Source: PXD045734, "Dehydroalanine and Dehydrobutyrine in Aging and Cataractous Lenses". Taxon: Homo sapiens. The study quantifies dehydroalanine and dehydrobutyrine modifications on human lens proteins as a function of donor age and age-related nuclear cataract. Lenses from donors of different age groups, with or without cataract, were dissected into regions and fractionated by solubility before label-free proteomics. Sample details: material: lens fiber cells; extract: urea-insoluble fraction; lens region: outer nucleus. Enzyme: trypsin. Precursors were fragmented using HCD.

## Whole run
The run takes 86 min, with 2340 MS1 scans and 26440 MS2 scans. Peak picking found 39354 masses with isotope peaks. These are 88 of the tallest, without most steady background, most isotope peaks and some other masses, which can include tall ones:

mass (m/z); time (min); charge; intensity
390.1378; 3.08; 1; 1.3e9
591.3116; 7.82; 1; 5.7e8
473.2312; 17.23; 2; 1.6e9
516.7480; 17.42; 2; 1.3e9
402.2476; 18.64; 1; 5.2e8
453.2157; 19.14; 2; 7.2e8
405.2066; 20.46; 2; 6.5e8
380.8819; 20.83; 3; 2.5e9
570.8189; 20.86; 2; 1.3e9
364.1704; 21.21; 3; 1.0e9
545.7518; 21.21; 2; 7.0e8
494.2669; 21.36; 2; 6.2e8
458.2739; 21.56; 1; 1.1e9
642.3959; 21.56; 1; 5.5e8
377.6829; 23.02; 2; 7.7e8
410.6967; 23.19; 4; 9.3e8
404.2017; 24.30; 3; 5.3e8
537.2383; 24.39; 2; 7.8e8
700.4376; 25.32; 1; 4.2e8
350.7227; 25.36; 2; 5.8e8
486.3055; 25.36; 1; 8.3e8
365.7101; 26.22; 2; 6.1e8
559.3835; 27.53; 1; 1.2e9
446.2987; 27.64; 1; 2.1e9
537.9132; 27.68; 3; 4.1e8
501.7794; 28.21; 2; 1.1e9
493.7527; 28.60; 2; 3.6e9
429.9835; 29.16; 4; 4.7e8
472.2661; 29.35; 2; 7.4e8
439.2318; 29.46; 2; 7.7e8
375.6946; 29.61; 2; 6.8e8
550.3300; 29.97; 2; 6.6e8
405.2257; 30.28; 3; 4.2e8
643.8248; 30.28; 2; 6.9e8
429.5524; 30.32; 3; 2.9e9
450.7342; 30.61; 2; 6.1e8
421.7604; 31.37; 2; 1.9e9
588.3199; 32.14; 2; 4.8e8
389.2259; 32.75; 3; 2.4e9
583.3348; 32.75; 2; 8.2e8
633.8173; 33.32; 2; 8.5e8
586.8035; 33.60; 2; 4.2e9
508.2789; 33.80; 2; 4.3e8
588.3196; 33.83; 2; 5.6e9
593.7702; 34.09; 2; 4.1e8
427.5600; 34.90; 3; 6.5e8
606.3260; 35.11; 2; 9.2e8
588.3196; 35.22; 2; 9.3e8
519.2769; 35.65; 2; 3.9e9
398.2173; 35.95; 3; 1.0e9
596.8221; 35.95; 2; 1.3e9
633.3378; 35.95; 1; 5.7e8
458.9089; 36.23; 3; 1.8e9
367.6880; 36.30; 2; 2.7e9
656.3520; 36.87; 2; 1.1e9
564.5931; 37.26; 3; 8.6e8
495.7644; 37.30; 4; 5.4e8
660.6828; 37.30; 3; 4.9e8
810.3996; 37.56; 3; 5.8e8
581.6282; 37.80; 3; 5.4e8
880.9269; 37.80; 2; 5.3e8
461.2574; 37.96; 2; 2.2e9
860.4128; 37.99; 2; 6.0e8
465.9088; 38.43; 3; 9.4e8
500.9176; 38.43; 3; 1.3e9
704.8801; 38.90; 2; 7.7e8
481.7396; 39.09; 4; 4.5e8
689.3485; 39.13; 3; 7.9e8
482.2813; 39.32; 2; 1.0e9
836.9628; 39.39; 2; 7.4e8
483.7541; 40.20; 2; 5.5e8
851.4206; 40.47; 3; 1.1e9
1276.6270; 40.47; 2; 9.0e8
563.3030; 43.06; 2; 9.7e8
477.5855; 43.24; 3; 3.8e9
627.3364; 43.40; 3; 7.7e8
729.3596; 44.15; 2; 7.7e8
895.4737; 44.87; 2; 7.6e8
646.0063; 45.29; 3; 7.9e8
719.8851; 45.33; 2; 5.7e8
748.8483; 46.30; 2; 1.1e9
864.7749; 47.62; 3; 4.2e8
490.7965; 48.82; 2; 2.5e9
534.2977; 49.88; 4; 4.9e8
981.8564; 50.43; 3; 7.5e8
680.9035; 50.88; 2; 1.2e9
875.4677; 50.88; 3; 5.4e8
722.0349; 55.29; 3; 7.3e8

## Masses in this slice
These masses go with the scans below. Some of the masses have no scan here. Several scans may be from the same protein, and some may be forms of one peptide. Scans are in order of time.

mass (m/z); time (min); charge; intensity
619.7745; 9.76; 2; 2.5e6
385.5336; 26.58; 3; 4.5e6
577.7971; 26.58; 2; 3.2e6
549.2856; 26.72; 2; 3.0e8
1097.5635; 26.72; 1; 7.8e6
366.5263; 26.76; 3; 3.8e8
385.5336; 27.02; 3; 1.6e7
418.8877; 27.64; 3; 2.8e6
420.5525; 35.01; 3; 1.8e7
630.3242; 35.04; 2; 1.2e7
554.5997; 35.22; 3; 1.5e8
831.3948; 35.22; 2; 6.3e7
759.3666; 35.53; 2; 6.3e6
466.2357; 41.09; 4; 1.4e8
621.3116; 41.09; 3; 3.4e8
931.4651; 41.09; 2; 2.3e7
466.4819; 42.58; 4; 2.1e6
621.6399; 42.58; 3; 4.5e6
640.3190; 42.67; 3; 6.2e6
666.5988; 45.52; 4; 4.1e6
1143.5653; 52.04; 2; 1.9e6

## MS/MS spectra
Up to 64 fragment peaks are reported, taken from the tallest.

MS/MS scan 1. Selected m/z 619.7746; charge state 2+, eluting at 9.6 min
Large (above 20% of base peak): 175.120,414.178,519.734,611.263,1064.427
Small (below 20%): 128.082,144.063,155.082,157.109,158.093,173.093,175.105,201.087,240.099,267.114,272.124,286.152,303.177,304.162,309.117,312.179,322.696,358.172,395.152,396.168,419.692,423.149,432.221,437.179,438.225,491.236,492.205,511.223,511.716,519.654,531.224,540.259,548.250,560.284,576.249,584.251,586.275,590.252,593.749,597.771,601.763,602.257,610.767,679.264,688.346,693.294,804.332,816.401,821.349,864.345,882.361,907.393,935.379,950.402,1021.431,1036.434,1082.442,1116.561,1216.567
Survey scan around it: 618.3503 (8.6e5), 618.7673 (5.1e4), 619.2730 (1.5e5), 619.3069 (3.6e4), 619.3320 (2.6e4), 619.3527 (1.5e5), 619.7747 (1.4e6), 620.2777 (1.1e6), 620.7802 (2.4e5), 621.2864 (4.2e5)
What each peak is: {"y1 +R": 175.120, "y2 +E": 304.162, "y3 +Q": 432.221, "y4 +Q": 560.284, "y5 +Q": 688.346, "y6 +Q": 816.401, "y8++ +AE[Cation:Na]": 519.734, "y9++ +E": 584.251, "b2 +AE": 201.087, "b3 +A": 272.124, "b4 +E[Cation:Na]": 423.149, "b6 +QQ": 679.264, "b8 +QQ": 935.379, "b9 +E": 1064.427, "y1-H2O": 157.109, "y1-NH3": 158.093, "y2-H2O": 286.152, "y7-NH3": 950.402, "y8-NH3": 1021.431, "y8-NH3++": 511.223, "a2": 173.093, "a4": 395.152, "a8": 907.393, "a9": 1036.434, "parent-H2O++": 610.767, "parent-NH3++": 611.263}
Sequence: AEAEQQQQER and a sodium ion in place of a proton (+21.982 Da), position not fixed by the fragments
Match confidence: 90%

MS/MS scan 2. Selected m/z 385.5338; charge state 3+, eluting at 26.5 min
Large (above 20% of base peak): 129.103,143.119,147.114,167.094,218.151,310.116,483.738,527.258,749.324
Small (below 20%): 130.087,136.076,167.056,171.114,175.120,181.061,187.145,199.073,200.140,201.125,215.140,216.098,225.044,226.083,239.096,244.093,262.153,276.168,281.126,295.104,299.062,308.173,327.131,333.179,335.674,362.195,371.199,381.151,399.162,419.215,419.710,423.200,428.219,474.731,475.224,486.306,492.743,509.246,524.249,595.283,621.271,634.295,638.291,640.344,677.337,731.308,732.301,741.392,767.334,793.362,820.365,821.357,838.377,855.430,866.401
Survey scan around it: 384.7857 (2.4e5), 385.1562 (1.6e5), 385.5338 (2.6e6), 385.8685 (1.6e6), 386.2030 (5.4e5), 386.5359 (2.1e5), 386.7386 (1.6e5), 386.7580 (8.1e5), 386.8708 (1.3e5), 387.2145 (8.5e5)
What each peak is: {"y1 +K": 147.114, "y2 +A": 218.151, "y3 +D": 333.179, "y3++": 167.094, "y4 +H[Carbamidomethyl]": 527.258, "y5 +L": 640.344, "y6 +T": 741.392, "y6++": 371.199, "y7 +N": 855.430, "y7++": 428.219, "y8++ +E": 492.743, "b2 +GL": 171.114, "y1-H2O": 129.103, "y1-NH3": 130.087, "y2-H2O": 200.140, "y2-NH3": 201.125, "y4-H2O": 509.246, "y6-H2O++": 362.195, "y7-H2O++": 419.215, "y7-NH3++": 419.710, "y8-H2O++": 483.738, "a2": 143.119, "internal TL-CO": 187.145, "internal TL": 215.140, "internal NT": 216.098, "internal EN-H2O": 226.083, "internal EN": 244.093, "internal LH[Carbamidomethyl]": 308.173, "internal H[Carbamidomethyl]D": 310.116, "internal H[Carbamidomethyl]DA": 381.151, "internal LH[Carbamidomethyl]D": 423.200, "internal TLH[Carbamidomethyl]D": 524.249}
Sequence: GLENTLH[Carbamidomethyl]DAK
Match confidence: 90%

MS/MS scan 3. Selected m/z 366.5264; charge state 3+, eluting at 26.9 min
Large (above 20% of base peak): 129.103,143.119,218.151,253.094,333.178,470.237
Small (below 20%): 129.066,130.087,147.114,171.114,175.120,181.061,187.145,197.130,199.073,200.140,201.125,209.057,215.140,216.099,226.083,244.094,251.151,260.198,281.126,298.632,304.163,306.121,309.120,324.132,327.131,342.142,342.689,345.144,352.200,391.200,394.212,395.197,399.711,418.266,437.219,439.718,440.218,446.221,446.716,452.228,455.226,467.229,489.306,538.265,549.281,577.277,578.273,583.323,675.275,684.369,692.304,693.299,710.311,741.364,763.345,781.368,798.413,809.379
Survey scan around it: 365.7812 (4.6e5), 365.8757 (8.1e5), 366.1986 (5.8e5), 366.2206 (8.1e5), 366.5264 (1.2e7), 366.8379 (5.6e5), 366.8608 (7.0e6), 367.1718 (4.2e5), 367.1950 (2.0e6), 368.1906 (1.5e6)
Relative to scan 2, this peptide measures about 57.02 Da lighter. Shared peaks include that scan's b2, y1, y2 and y3. Shifted by that mass, divided by the ion's charge: scan 2's y4 to 470.237, y5 to 583.323, y6 to 684.369, y6++ to 342.689, y7 to 798.413.
What each peak is: {"y1 +K": 147.114, "y2 +A": 218.151, "y3 +D": 333.178, "y4 +H": 470.237, "y5 +L": 583.323, "y6 +T": 684.369, "y6++": 342.689, "y7 +N": 798.413, "y7++": 399.711, "b2 +GL": 171.114, "y1-H2O": 129.103, "y1-NH3": 130.087, "y2-H2O": 200.140, "y2-NH3": 201.125, "y4-H2O": 452.228, "y7-NH3++": 391.200, "y8-H2O++": 455.226, "b9-H2O++": 467.229, "a2": 143.119, "parent++": 549.281, "internal TL-CO": 187.145, "internal TL-H2O": 197.130, "internal TL": 215.140, "internal NT": 216.099, "internal EN-H2O": 226.083, "internal EN": 244.094, "internal LH": 251.151, "internal HD": 253.094, "internal HDA": 324.132, "internal ENT-H2O": 327.131, "internal ENT": 345.144, "internal TLH": 352.200, "internal LHDA": 437.219}
Sequence: GLENTLHDAK
Match confidence: 99%

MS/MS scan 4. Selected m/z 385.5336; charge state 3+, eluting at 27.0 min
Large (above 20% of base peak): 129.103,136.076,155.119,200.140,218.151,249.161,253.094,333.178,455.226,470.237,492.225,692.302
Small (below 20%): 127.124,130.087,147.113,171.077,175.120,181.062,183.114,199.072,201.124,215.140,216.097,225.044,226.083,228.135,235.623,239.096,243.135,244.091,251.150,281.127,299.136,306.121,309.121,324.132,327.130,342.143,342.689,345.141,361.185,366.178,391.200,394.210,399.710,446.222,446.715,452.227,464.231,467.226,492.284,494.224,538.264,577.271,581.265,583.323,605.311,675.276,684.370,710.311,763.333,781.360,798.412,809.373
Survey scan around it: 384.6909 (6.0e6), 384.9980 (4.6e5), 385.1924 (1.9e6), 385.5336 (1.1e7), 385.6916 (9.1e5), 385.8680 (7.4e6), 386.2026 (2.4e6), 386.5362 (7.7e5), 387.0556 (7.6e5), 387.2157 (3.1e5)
The same precursor as scan 2 and at about the same time. A modification may sit on another residue here, which would move the fragments between the two sites. Recurring here: that scan's y1, y2 and y3.
What each peak is: {"y1 +K": 147.113, "y2 +A": 218.151, "y3 +D": 333.178, "y4 +H": 470.237, "y4++": 235.623, "y5 +L": 583.323, "y6 +T": 684.370, "y6++": 342.689, "y7 +N": 798.412, "y7++": 399.710, "y8++ +E": 464.231, "b2 +[Carbamidomethyl]-GL": 228.135, "y1-H2O": 129.103, "y1-NH3": 130.087, "y2-NH3": 201.124, "y4-H2O": 452.227, "y7-NH3++": 391.200, "y8-H2O++": 455.226, "a2": 200.140, "internal TL": 215.140, "internal NT": 216.097, "internal LE": 243.135, "internal LH": 251.150, "internal HD": 253.094, "internal HDA": 324.132, "internal ENT-H2O": 327.130, "internal ENT": 345.141, "internal LHD": 366.178, "internal TLHD": 467.226}
Sequence: [Carbamidomethyl]-GLENTLHDAK
Match confidence: 70%

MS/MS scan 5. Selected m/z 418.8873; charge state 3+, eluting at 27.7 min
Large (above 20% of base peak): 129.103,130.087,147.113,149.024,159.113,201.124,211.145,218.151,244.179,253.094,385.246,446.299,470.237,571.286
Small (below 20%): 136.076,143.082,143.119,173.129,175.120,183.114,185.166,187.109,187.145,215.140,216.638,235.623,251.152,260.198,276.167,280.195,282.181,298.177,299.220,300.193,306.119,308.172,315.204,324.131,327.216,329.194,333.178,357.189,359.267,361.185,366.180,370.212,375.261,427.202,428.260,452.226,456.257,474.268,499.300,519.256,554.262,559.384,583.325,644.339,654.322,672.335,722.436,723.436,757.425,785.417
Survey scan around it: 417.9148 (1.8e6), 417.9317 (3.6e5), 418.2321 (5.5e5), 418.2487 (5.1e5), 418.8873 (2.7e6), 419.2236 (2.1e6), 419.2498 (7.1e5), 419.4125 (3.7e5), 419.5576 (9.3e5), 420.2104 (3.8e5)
Against scan 2, the neutral mass is about 100.06 Da heavier. Recurring here: that scan's y1, y2 and y3.
What each peak is: {"y1 +K": 147.113, "y2 +A": 218.151, "y3 +D": 333.178, "y4 +H": 470.237, "y4++": 235.623, "y5 +L": 583.325, "b3 +RGL": 327.216, "b4 +E": 456.257, "b5 +N[Deamidated]": 571.286, "b6 +T": 672.335, "b7 +L": 785.417, "b9++ +HD": 519.256, "y1-H2O": 129.103, "y1-NH3": 130.087, "y2-NH3": 201.124, "y4-H2O": 452.226, "b5-NH3": 554.262, "b6-H2O": 654.322, "a3": 299.220, "a4": 428.260, "a6": 644.339, "a7": 757.425, "internal HDA": 324.131, "internal LHD": 366.180}
Sequence: RGLEN[Deamidated]TLHDAK
Match confidence: 99%

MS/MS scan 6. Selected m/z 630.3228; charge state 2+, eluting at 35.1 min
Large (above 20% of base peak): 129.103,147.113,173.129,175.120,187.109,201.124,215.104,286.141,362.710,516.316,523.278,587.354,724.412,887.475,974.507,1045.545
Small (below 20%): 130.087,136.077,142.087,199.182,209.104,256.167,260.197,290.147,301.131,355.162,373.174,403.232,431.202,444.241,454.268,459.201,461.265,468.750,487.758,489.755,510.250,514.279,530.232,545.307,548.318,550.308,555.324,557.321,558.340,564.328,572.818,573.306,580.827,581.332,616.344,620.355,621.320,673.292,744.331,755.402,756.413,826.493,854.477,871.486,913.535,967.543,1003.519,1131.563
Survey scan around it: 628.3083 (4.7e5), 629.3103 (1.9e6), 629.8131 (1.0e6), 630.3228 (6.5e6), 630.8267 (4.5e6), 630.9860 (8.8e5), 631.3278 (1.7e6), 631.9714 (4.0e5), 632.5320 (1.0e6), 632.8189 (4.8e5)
What each peak is: {"y1 +R": 175.120, "y2 +D": 290.147, "y3 +L": 403.232, "y4 +L": 516.316, "y5 +A": 587.354, "y6 +H": 724.412, "y6++": 362.710, "y7 +Y": 887.475, "y7++": 444.241, "y8 +S": 974.507, "y8++": 487.758, "y9 +A": 1045.545, "y9++": 523.278, "y10++ +V": 572.818, "b2 +DV": 215.104, "b3 +A": 286.141, "b4 +S": 373.174, "b6 +YH": 673.292, "b7 +A": 744.331, "b4-H2O": 355.162, "a2": 187.109, "parent-H2O++": 621.320, "internal HA": 209.104, "internal YH": 301.131, "internal ASYH": 459.201, "immonium Y": 136.077}
Sequence: DVASYHALLDR
Match confidence: 99%

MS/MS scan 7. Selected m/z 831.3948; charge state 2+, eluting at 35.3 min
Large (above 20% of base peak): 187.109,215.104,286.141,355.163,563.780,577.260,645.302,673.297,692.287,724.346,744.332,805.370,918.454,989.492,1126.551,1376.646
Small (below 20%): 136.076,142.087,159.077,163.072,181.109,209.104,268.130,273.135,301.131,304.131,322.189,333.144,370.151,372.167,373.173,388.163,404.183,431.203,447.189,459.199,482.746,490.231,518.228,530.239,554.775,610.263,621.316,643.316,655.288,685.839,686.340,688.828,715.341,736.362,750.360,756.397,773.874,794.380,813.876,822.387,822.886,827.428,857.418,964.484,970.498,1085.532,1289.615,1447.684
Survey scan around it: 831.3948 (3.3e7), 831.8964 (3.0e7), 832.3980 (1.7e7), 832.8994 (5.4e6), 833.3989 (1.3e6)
Compared with scan 6, the neutral mass is about 402.14 Da heavier. The peaks in common include that scan's b2, b3, b4, b6 and b7. Moved by the same mass: that scan's y1 to 577.260 (y5 here), y2 to 692.287 (y6 here), y3 to 805.370 (y7 here), y4 to 918.454 (y8 here), y5 to 989.492 (y9 here).
What each peak is: {"y2 +SG": 163.072, "y5 +REE": 577.260, "y6 +D": 692.287, "y7 +L": 805.370, "y8 +L": 918.454, "y9 +A": 989.492, "y10 +H": 1126.551, "y10++": 563.780, "y11 +Y": 1289.615, "y12 +S": 1376.646, "y12++": 688.828, "y13 +A": 1447.684, "y13++": 724.346, "y14++ +V": 773.874, "b2 +DV": 215.104, "b3 +A": 286.141, "b4 +S": 373.173, "b6 +YH": 673.297, "b7 +A": 744.332, "b8 +L": 857.418, "b9 +L": 970.498, "b10 +D": 1085.532, "b11++ +R": 621.316, "b12++ +E": 685.839, "b13++ +E": 750.360, "y10-H2O++": 554.775, "y13-H2O++": 715.341, "b3-H2O": 268.130, "b4-H2O": 355.163, "b5-H2O": 518.228, "b6-H2O": 655.288, "a2": 187.109, "a6": 645.302, "parent-H2O++": 822.387, "parent-NH3++": 822.886, "internal AS": 159.077, "internal HA-CO": 181.109, "internal HA": 209.104, "internal YH-CO": 273.135, "internal YH": 301.131, "internal HAL": 322.189, "internal SYH-H2O": 370.151, "internal YHA": 372.167, "internal SYH": 388.163, "internal ASYH": 459.199, "immonium Y": 136.076, "b12++ isotope": 686.340}
Sequence: DVASYHALLDREESG
Match confidence: 99%

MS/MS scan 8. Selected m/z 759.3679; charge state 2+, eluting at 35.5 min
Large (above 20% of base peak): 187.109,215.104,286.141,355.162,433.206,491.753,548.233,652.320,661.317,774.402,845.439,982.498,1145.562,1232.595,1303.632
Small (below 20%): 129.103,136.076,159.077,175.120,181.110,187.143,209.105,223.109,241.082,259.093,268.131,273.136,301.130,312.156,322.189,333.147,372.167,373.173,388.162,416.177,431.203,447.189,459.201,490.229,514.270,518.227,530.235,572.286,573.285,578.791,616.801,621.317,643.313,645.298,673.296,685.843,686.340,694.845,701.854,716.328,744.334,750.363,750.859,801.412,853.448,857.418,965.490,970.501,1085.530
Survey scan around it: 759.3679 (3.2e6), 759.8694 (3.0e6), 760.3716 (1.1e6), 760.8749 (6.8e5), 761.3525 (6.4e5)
Compared with scan 7, this peptide measures about 144.05 Da lighter. Shared peaks include scan 7's b4, b6, b7, b8, b9, b10, b11++ and b12++. Moved by the same mass: that scan's y5 to 433.206 (y3 here), y6 to 548.233 (y4 here), y7 to 661.317 (y5 here), y8 to 774.402 (y6 here), y9 to 845.439 (y7 here).
What each peak is: {"y3 +REE": 433.206, "y4 +D": 548.233, "y5 +L": 661.317, "y6 +L": 774.402, "y7 +A": 845.439, "y8 +H": 982.498, "y8++": 491.753, "y9 +Y": 1145.562, "y9++": 573.285, "y10 +S": 1232.595, "y10++": 616.801, "y11 +A": 1303.632, "y11++": 652.320, "y12++ +V": 701.854, "b2 +DV": 215.104, "b3 +A": 286.141, "b4 +S": 373.173, "b6 +YH": 673.296, "b7 +A": 744.334, "b8 +L": 857.418, "b9 +L": 970.501, "b10 +D": 1085.530, "b11++ +R": 621.317, "b12++ +E": 685.843, "y2-H2O": 259.093, "y3-NH3": 416.177, "b3-H2O": 268.131, "b4-H2O": 355.162, "b5-H2O": 518.227, "a2": 187.109, "a6": 645.298, "parent-H2O++": 750.363, "parent-NH3++": 750.859, "internal AS": 159.077, "internal HA-CO": 181.110, "internal HA": 209.105, "internal YH-CO": 273.136, "internal YH": 301.130, "internal HAL": 322.189, "internal YHA": 372.167, "internal SYH": 388.162, "internal ASYH": 459.201, "immonium Y": 136.076, "b12++ isotope": 686.340}
Sequence: DVASYHALLDREE
Match confidence: 99%

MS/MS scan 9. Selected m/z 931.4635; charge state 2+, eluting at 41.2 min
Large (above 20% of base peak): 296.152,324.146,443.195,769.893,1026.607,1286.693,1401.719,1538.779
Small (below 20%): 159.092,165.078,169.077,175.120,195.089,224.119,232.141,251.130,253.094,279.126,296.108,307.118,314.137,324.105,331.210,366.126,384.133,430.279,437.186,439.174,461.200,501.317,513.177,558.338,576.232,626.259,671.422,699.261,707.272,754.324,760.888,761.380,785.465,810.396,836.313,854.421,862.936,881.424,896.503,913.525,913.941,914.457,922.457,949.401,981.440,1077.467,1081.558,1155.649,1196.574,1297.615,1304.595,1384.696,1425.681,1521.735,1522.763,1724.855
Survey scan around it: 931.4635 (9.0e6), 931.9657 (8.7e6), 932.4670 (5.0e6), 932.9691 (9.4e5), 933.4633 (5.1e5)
What each peak is: {"y1 +R": 175.120, "y2 +G": 232.141, "y3 +V": 331.210, "y4 +V": 430.279, "y5 +A": 501.317, "y6 +G": 558.338, "y7 +L": 671.422, "y8 +N": 785.465, "y9 +Q": 913.525, "y10 +L": 1026.607, "y11 +E": 1155.649, "y12 +M": 1286.693, "y13 +D": 1401.719, "y14 +H": 1538.779, "y14++": 769.893, "y15 +W": 1724.855, "y15++": 862.936, "b2 +HW": 324.146, "b4 +HD": 576.232, "b5 +M": 707.272, "b6 +E": 836.313, "b7 +L": 949.401, "b8 +Q": 1077.467, "b10 +NL": 1304.595, "y9-NH3": 896.503, "y13-NH3": 1384.696, "y14-H2O++": 760.888, "y14-NH3++": 761.380, "y15-NH3++": 854.421, "b3-H2O": 443.195, "a2": 296.152, "parent-H2O++": 922.457, "internal HD": 253.094, "internal HDM": 384.133, "internal WHD": 439.174, "internal HDME": 513.177, "immonium W": 159.092}
Sequence: HWHDMELQNLGAVVGR
Match confidence: 99%

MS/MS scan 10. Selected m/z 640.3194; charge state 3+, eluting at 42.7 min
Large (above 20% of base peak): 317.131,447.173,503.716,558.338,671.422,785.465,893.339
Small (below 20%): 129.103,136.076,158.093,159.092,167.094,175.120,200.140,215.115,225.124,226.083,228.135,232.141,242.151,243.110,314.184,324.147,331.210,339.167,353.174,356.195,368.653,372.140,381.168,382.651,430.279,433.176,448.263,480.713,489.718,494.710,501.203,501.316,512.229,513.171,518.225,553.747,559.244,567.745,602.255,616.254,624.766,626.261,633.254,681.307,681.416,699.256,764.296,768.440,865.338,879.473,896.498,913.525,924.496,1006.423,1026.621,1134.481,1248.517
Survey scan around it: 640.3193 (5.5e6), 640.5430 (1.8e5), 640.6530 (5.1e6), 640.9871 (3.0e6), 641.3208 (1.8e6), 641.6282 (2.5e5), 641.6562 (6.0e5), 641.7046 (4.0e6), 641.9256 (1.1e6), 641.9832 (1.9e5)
What each peak is: {"y1 +R": 175.120, "y2 +G": 232.141, "y3 +V": 331.210, "y4 +V": 430.279, "y5 +A": 501.316, "y6 +G": 558.338, "y7 +L": 671.422, "y8 +N": 785.465, "y9 +Q": 913.525, "b2 +[Carbamidomethyl]-HW": 381.168, "b3 +H": 518.225, "b4 +D": 633.254, "b4++": 317.131, "b5 +M": 764.296, "b5++": 382.651, "b6 +E": 893.339, "b6++": 447.173, "b7 +L": 1006.423, "b7++": 503.716, "b8 +Q": 1134.481, "b8++": 567.745, "b9 +N": 1248.517, "b9++": 624.766, "b10++ +L": 681.307, "y1-NH3": 158.093, "y2-NH3": 215.115, "y3-NH3": 314.184, "y8-NH3": 768.440, "y9-NH3": 896.498, "b7-H2O++": 494.710, "b9-NH3++": 616.254, "a1": 167.094, "a2": 353.174, "a6": 865.338, "internal NL-CO": 200.140, "internal NL": 228.135, "internal LQ": 242.151, "internal QN": 243.110, "internal WH": 324.147, "internal LQN": 356.195, "immonium W": 159.092}
Sequence: [Carbamidomethyl]-HWHDMELQNLGAVVGR
Match confidence: 40%
Also possible: H[Carbamidomethyl]WHDMELQNLGAVVGR (20%); HWH[Carbamidomethyl]DMELQNLGAVVGR (15%)

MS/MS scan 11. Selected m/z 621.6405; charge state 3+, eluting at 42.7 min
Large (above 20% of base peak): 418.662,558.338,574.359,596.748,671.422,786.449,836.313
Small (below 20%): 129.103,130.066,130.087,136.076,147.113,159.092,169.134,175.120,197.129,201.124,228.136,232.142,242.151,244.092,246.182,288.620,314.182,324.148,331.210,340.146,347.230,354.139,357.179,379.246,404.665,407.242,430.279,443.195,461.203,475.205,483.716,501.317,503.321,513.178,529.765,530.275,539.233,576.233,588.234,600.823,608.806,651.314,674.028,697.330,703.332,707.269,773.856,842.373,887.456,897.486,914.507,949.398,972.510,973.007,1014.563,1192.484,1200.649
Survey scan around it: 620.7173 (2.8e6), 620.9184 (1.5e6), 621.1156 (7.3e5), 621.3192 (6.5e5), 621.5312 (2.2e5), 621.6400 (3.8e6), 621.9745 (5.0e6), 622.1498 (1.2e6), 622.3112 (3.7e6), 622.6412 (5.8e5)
Against scan 9, the neutral mass is about 0.99 Da heavier. Recurring here: scan 9's b7, y1, y2, y3, y4, y5, y6 and y7. Moved by the same mass: that scan's y8 to 786.449, y9 to 914.507.
What each peak is: {"y1 +R": 175.120, "y2 +G": 232.142, "y3 +V": 331.210, "y4 +V": 430.279, "y5 +A": 501.317, "y6 +G": 558.338, "y7 +L": 671.422, "y8 +N[Deamidated]": 786.449, "y9 +Q": 914.507, "b2 +HW": 324.148, "b3 +H": 461.203, "b4 +D": 576.233, "b4++": 288.620, "b5 +M": 707.269, "b5++": 354.139, "b6 +E": 836.313, "b6++": 418.662, "b7 +L": 949.398, "b7++": 475.205, "b8++ +Q": 539.233, "b9 +N[Deamidated]": 1192.484, "b9++": 596.748, "y3-NH3": 314.182, "y9-NH3": 897.486, "b3-H2O": 443.195, "b9-NH3++": 588.234, "internal GAV": 228.136, "internal LQ": 242.151, "internal QN[Deamidated]": 244.092, "internal LQN[Deamidated]": 357.179, "internal HDME": 513.178, "immonium W": 159.092}
Sequence: HWHDMELQN[Deamidated]LGAVVGR
Match confidence: 99%

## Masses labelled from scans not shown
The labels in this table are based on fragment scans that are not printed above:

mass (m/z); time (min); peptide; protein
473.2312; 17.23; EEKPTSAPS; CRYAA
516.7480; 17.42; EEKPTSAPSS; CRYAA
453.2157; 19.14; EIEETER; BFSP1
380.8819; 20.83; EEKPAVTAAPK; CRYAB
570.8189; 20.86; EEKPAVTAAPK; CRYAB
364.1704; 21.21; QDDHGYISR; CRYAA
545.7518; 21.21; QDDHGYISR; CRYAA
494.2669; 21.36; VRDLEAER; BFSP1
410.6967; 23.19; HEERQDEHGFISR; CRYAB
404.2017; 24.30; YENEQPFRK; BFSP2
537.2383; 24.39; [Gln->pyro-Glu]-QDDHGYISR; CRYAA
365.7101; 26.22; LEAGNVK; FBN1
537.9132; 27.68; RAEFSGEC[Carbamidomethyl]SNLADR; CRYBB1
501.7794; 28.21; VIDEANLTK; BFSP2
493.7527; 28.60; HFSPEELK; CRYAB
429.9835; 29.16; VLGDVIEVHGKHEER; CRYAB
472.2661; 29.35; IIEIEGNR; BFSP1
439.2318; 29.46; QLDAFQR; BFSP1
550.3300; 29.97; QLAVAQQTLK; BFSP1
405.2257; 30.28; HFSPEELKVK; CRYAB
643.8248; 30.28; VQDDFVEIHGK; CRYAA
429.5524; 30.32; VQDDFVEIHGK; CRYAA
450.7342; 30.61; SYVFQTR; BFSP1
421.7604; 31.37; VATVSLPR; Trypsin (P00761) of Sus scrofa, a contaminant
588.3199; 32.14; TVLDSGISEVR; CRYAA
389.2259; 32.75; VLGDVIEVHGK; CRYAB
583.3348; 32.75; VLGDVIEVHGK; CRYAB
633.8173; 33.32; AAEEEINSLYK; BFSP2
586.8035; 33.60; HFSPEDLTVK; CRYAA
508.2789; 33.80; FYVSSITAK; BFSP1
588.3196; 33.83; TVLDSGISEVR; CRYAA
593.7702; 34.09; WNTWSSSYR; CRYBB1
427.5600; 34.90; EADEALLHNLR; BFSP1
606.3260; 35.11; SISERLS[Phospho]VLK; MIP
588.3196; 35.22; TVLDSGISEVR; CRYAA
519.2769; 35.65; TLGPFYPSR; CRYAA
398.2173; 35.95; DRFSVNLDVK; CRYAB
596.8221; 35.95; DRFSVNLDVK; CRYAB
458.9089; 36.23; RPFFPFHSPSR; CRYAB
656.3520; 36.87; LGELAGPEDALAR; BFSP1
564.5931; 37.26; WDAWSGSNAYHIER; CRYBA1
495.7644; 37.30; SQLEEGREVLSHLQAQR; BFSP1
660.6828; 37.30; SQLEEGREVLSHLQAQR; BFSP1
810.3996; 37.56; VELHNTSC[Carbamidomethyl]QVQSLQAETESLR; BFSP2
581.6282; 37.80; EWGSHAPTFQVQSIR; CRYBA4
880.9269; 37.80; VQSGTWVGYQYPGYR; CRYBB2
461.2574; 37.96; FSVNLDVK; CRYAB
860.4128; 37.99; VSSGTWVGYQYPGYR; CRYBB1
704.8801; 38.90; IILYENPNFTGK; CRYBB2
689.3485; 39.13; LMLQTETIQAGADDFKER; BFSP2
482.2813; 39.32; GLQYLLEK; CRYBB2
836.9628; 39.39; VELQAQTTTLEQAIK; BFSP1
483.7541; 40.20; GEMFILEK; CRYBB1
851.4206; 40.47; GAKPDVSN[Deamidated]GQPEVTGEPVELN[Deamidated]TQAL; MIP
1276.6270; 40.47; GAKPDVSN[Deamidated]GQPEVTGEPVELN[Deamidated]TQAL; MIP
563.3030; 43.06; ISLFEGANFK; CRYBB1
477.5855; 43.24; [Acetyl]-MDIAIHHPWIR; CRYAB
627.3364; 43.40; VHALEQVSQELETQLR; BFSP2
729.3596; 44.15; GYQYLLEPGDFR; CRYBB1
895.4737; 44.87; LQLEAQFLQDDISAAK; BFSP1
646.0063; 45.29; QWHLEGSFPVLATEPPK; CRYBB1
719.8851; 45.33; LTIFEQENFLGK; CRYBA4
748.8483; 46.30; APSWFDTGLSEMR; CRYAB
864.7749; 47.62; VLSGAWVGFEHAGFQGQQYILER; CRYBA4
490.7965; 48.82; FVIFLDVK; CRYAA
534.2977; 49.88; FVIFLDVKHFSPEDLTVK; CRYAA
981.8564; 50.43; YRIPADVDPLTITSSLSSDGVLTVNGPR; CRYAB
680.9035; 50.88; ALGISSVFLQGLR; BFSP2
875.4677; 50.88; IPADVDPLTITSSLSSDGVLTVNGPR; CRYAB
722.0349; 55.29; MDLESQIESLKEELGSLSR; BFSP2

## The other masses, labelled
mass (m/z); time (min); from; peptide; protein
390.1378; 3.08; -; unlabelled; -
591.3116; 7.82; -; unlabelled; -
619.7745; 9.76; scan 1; AEAEQQQQER with a sodium ion in place of a proton (+21.982 Da); the site is not settled; BFSP2
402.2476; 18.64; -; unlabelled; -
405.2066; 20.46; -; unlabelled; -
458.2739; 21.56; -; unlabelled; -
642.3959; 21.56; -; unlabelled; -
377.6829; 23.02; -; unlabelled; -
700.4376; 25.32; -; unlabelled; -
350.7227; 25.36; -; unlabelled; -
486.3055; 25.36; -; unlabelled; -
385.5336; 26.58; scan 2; GLENTLH[Carbamidomethyl]DAK; BFSP2
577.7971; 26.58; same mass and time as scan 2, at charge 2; GLENTLH[Carbamidomethyl]DAK; BFSP2
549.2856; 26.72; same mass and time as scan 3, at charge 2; GLENTLHDAK; BFSP2
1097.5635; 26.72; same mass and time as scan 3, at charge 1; GLENTLHDAK; BFSP2
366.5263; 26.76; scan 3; GLENTLHDAK; BFSP2
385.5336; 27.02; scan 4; [Carbamidomethyl]-GLENTLHDAK (uncertain); BFSP2, if the peptide is right
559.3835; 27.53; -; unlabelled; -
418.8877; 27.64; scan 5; RGLEN[Deamidated]TLHDAK; BFSP2
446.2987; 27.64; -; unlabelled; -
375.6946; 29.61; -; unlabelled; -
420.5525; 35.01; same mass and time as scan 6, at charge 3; DVASYHALLDR; BFSP2
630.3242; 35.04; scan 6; DVASYHALLDR; BFSP2
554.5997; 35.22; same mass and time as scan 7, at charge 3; DVASYHALLDREESG; BFSP2
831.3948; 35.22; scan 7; DVASYHALLDREESG; BFSP2
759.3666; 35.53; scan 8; DVASYHALLDREE; BFSP2
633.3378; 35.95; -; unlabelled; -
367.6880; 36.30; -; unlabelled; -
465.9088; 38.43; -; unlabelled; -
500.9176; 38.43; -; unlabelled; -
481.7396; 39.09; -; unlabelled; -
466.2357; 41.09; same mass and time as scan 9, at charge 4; HWHDMELQNLGAVVGR; BFSP2
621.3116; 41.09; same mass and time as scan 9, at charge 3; HWHDMELQNLGAVVGR; BFSP2
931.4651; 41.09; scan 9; HWHDMELQNLGAVVGR; BFSP2
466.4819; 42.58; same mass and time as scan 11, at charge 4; HWHDMELQN[Deamidated]LGAVVGR; BFSP2
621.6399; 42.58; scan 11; HWHDMELQN[Deamidated]LGAVVGR; BFSP2
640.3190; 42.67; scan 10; [Carbamidomethyl]-HWHDMELQNLGAVVGR (only a guess); BFSP2, if the peptide is right
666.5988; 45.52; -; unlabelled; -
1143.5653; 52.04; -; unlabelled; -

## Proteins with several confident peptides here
- Scans 1, 2, 3, 5, 6, 7, 8, 9 and 11: 7 peptides of Phakinin (BFSP2, Q13515). These scans cover residues 343-369, 379-388 and 401-415 of its 415 residues. Scans 4 and 10 may belong here too.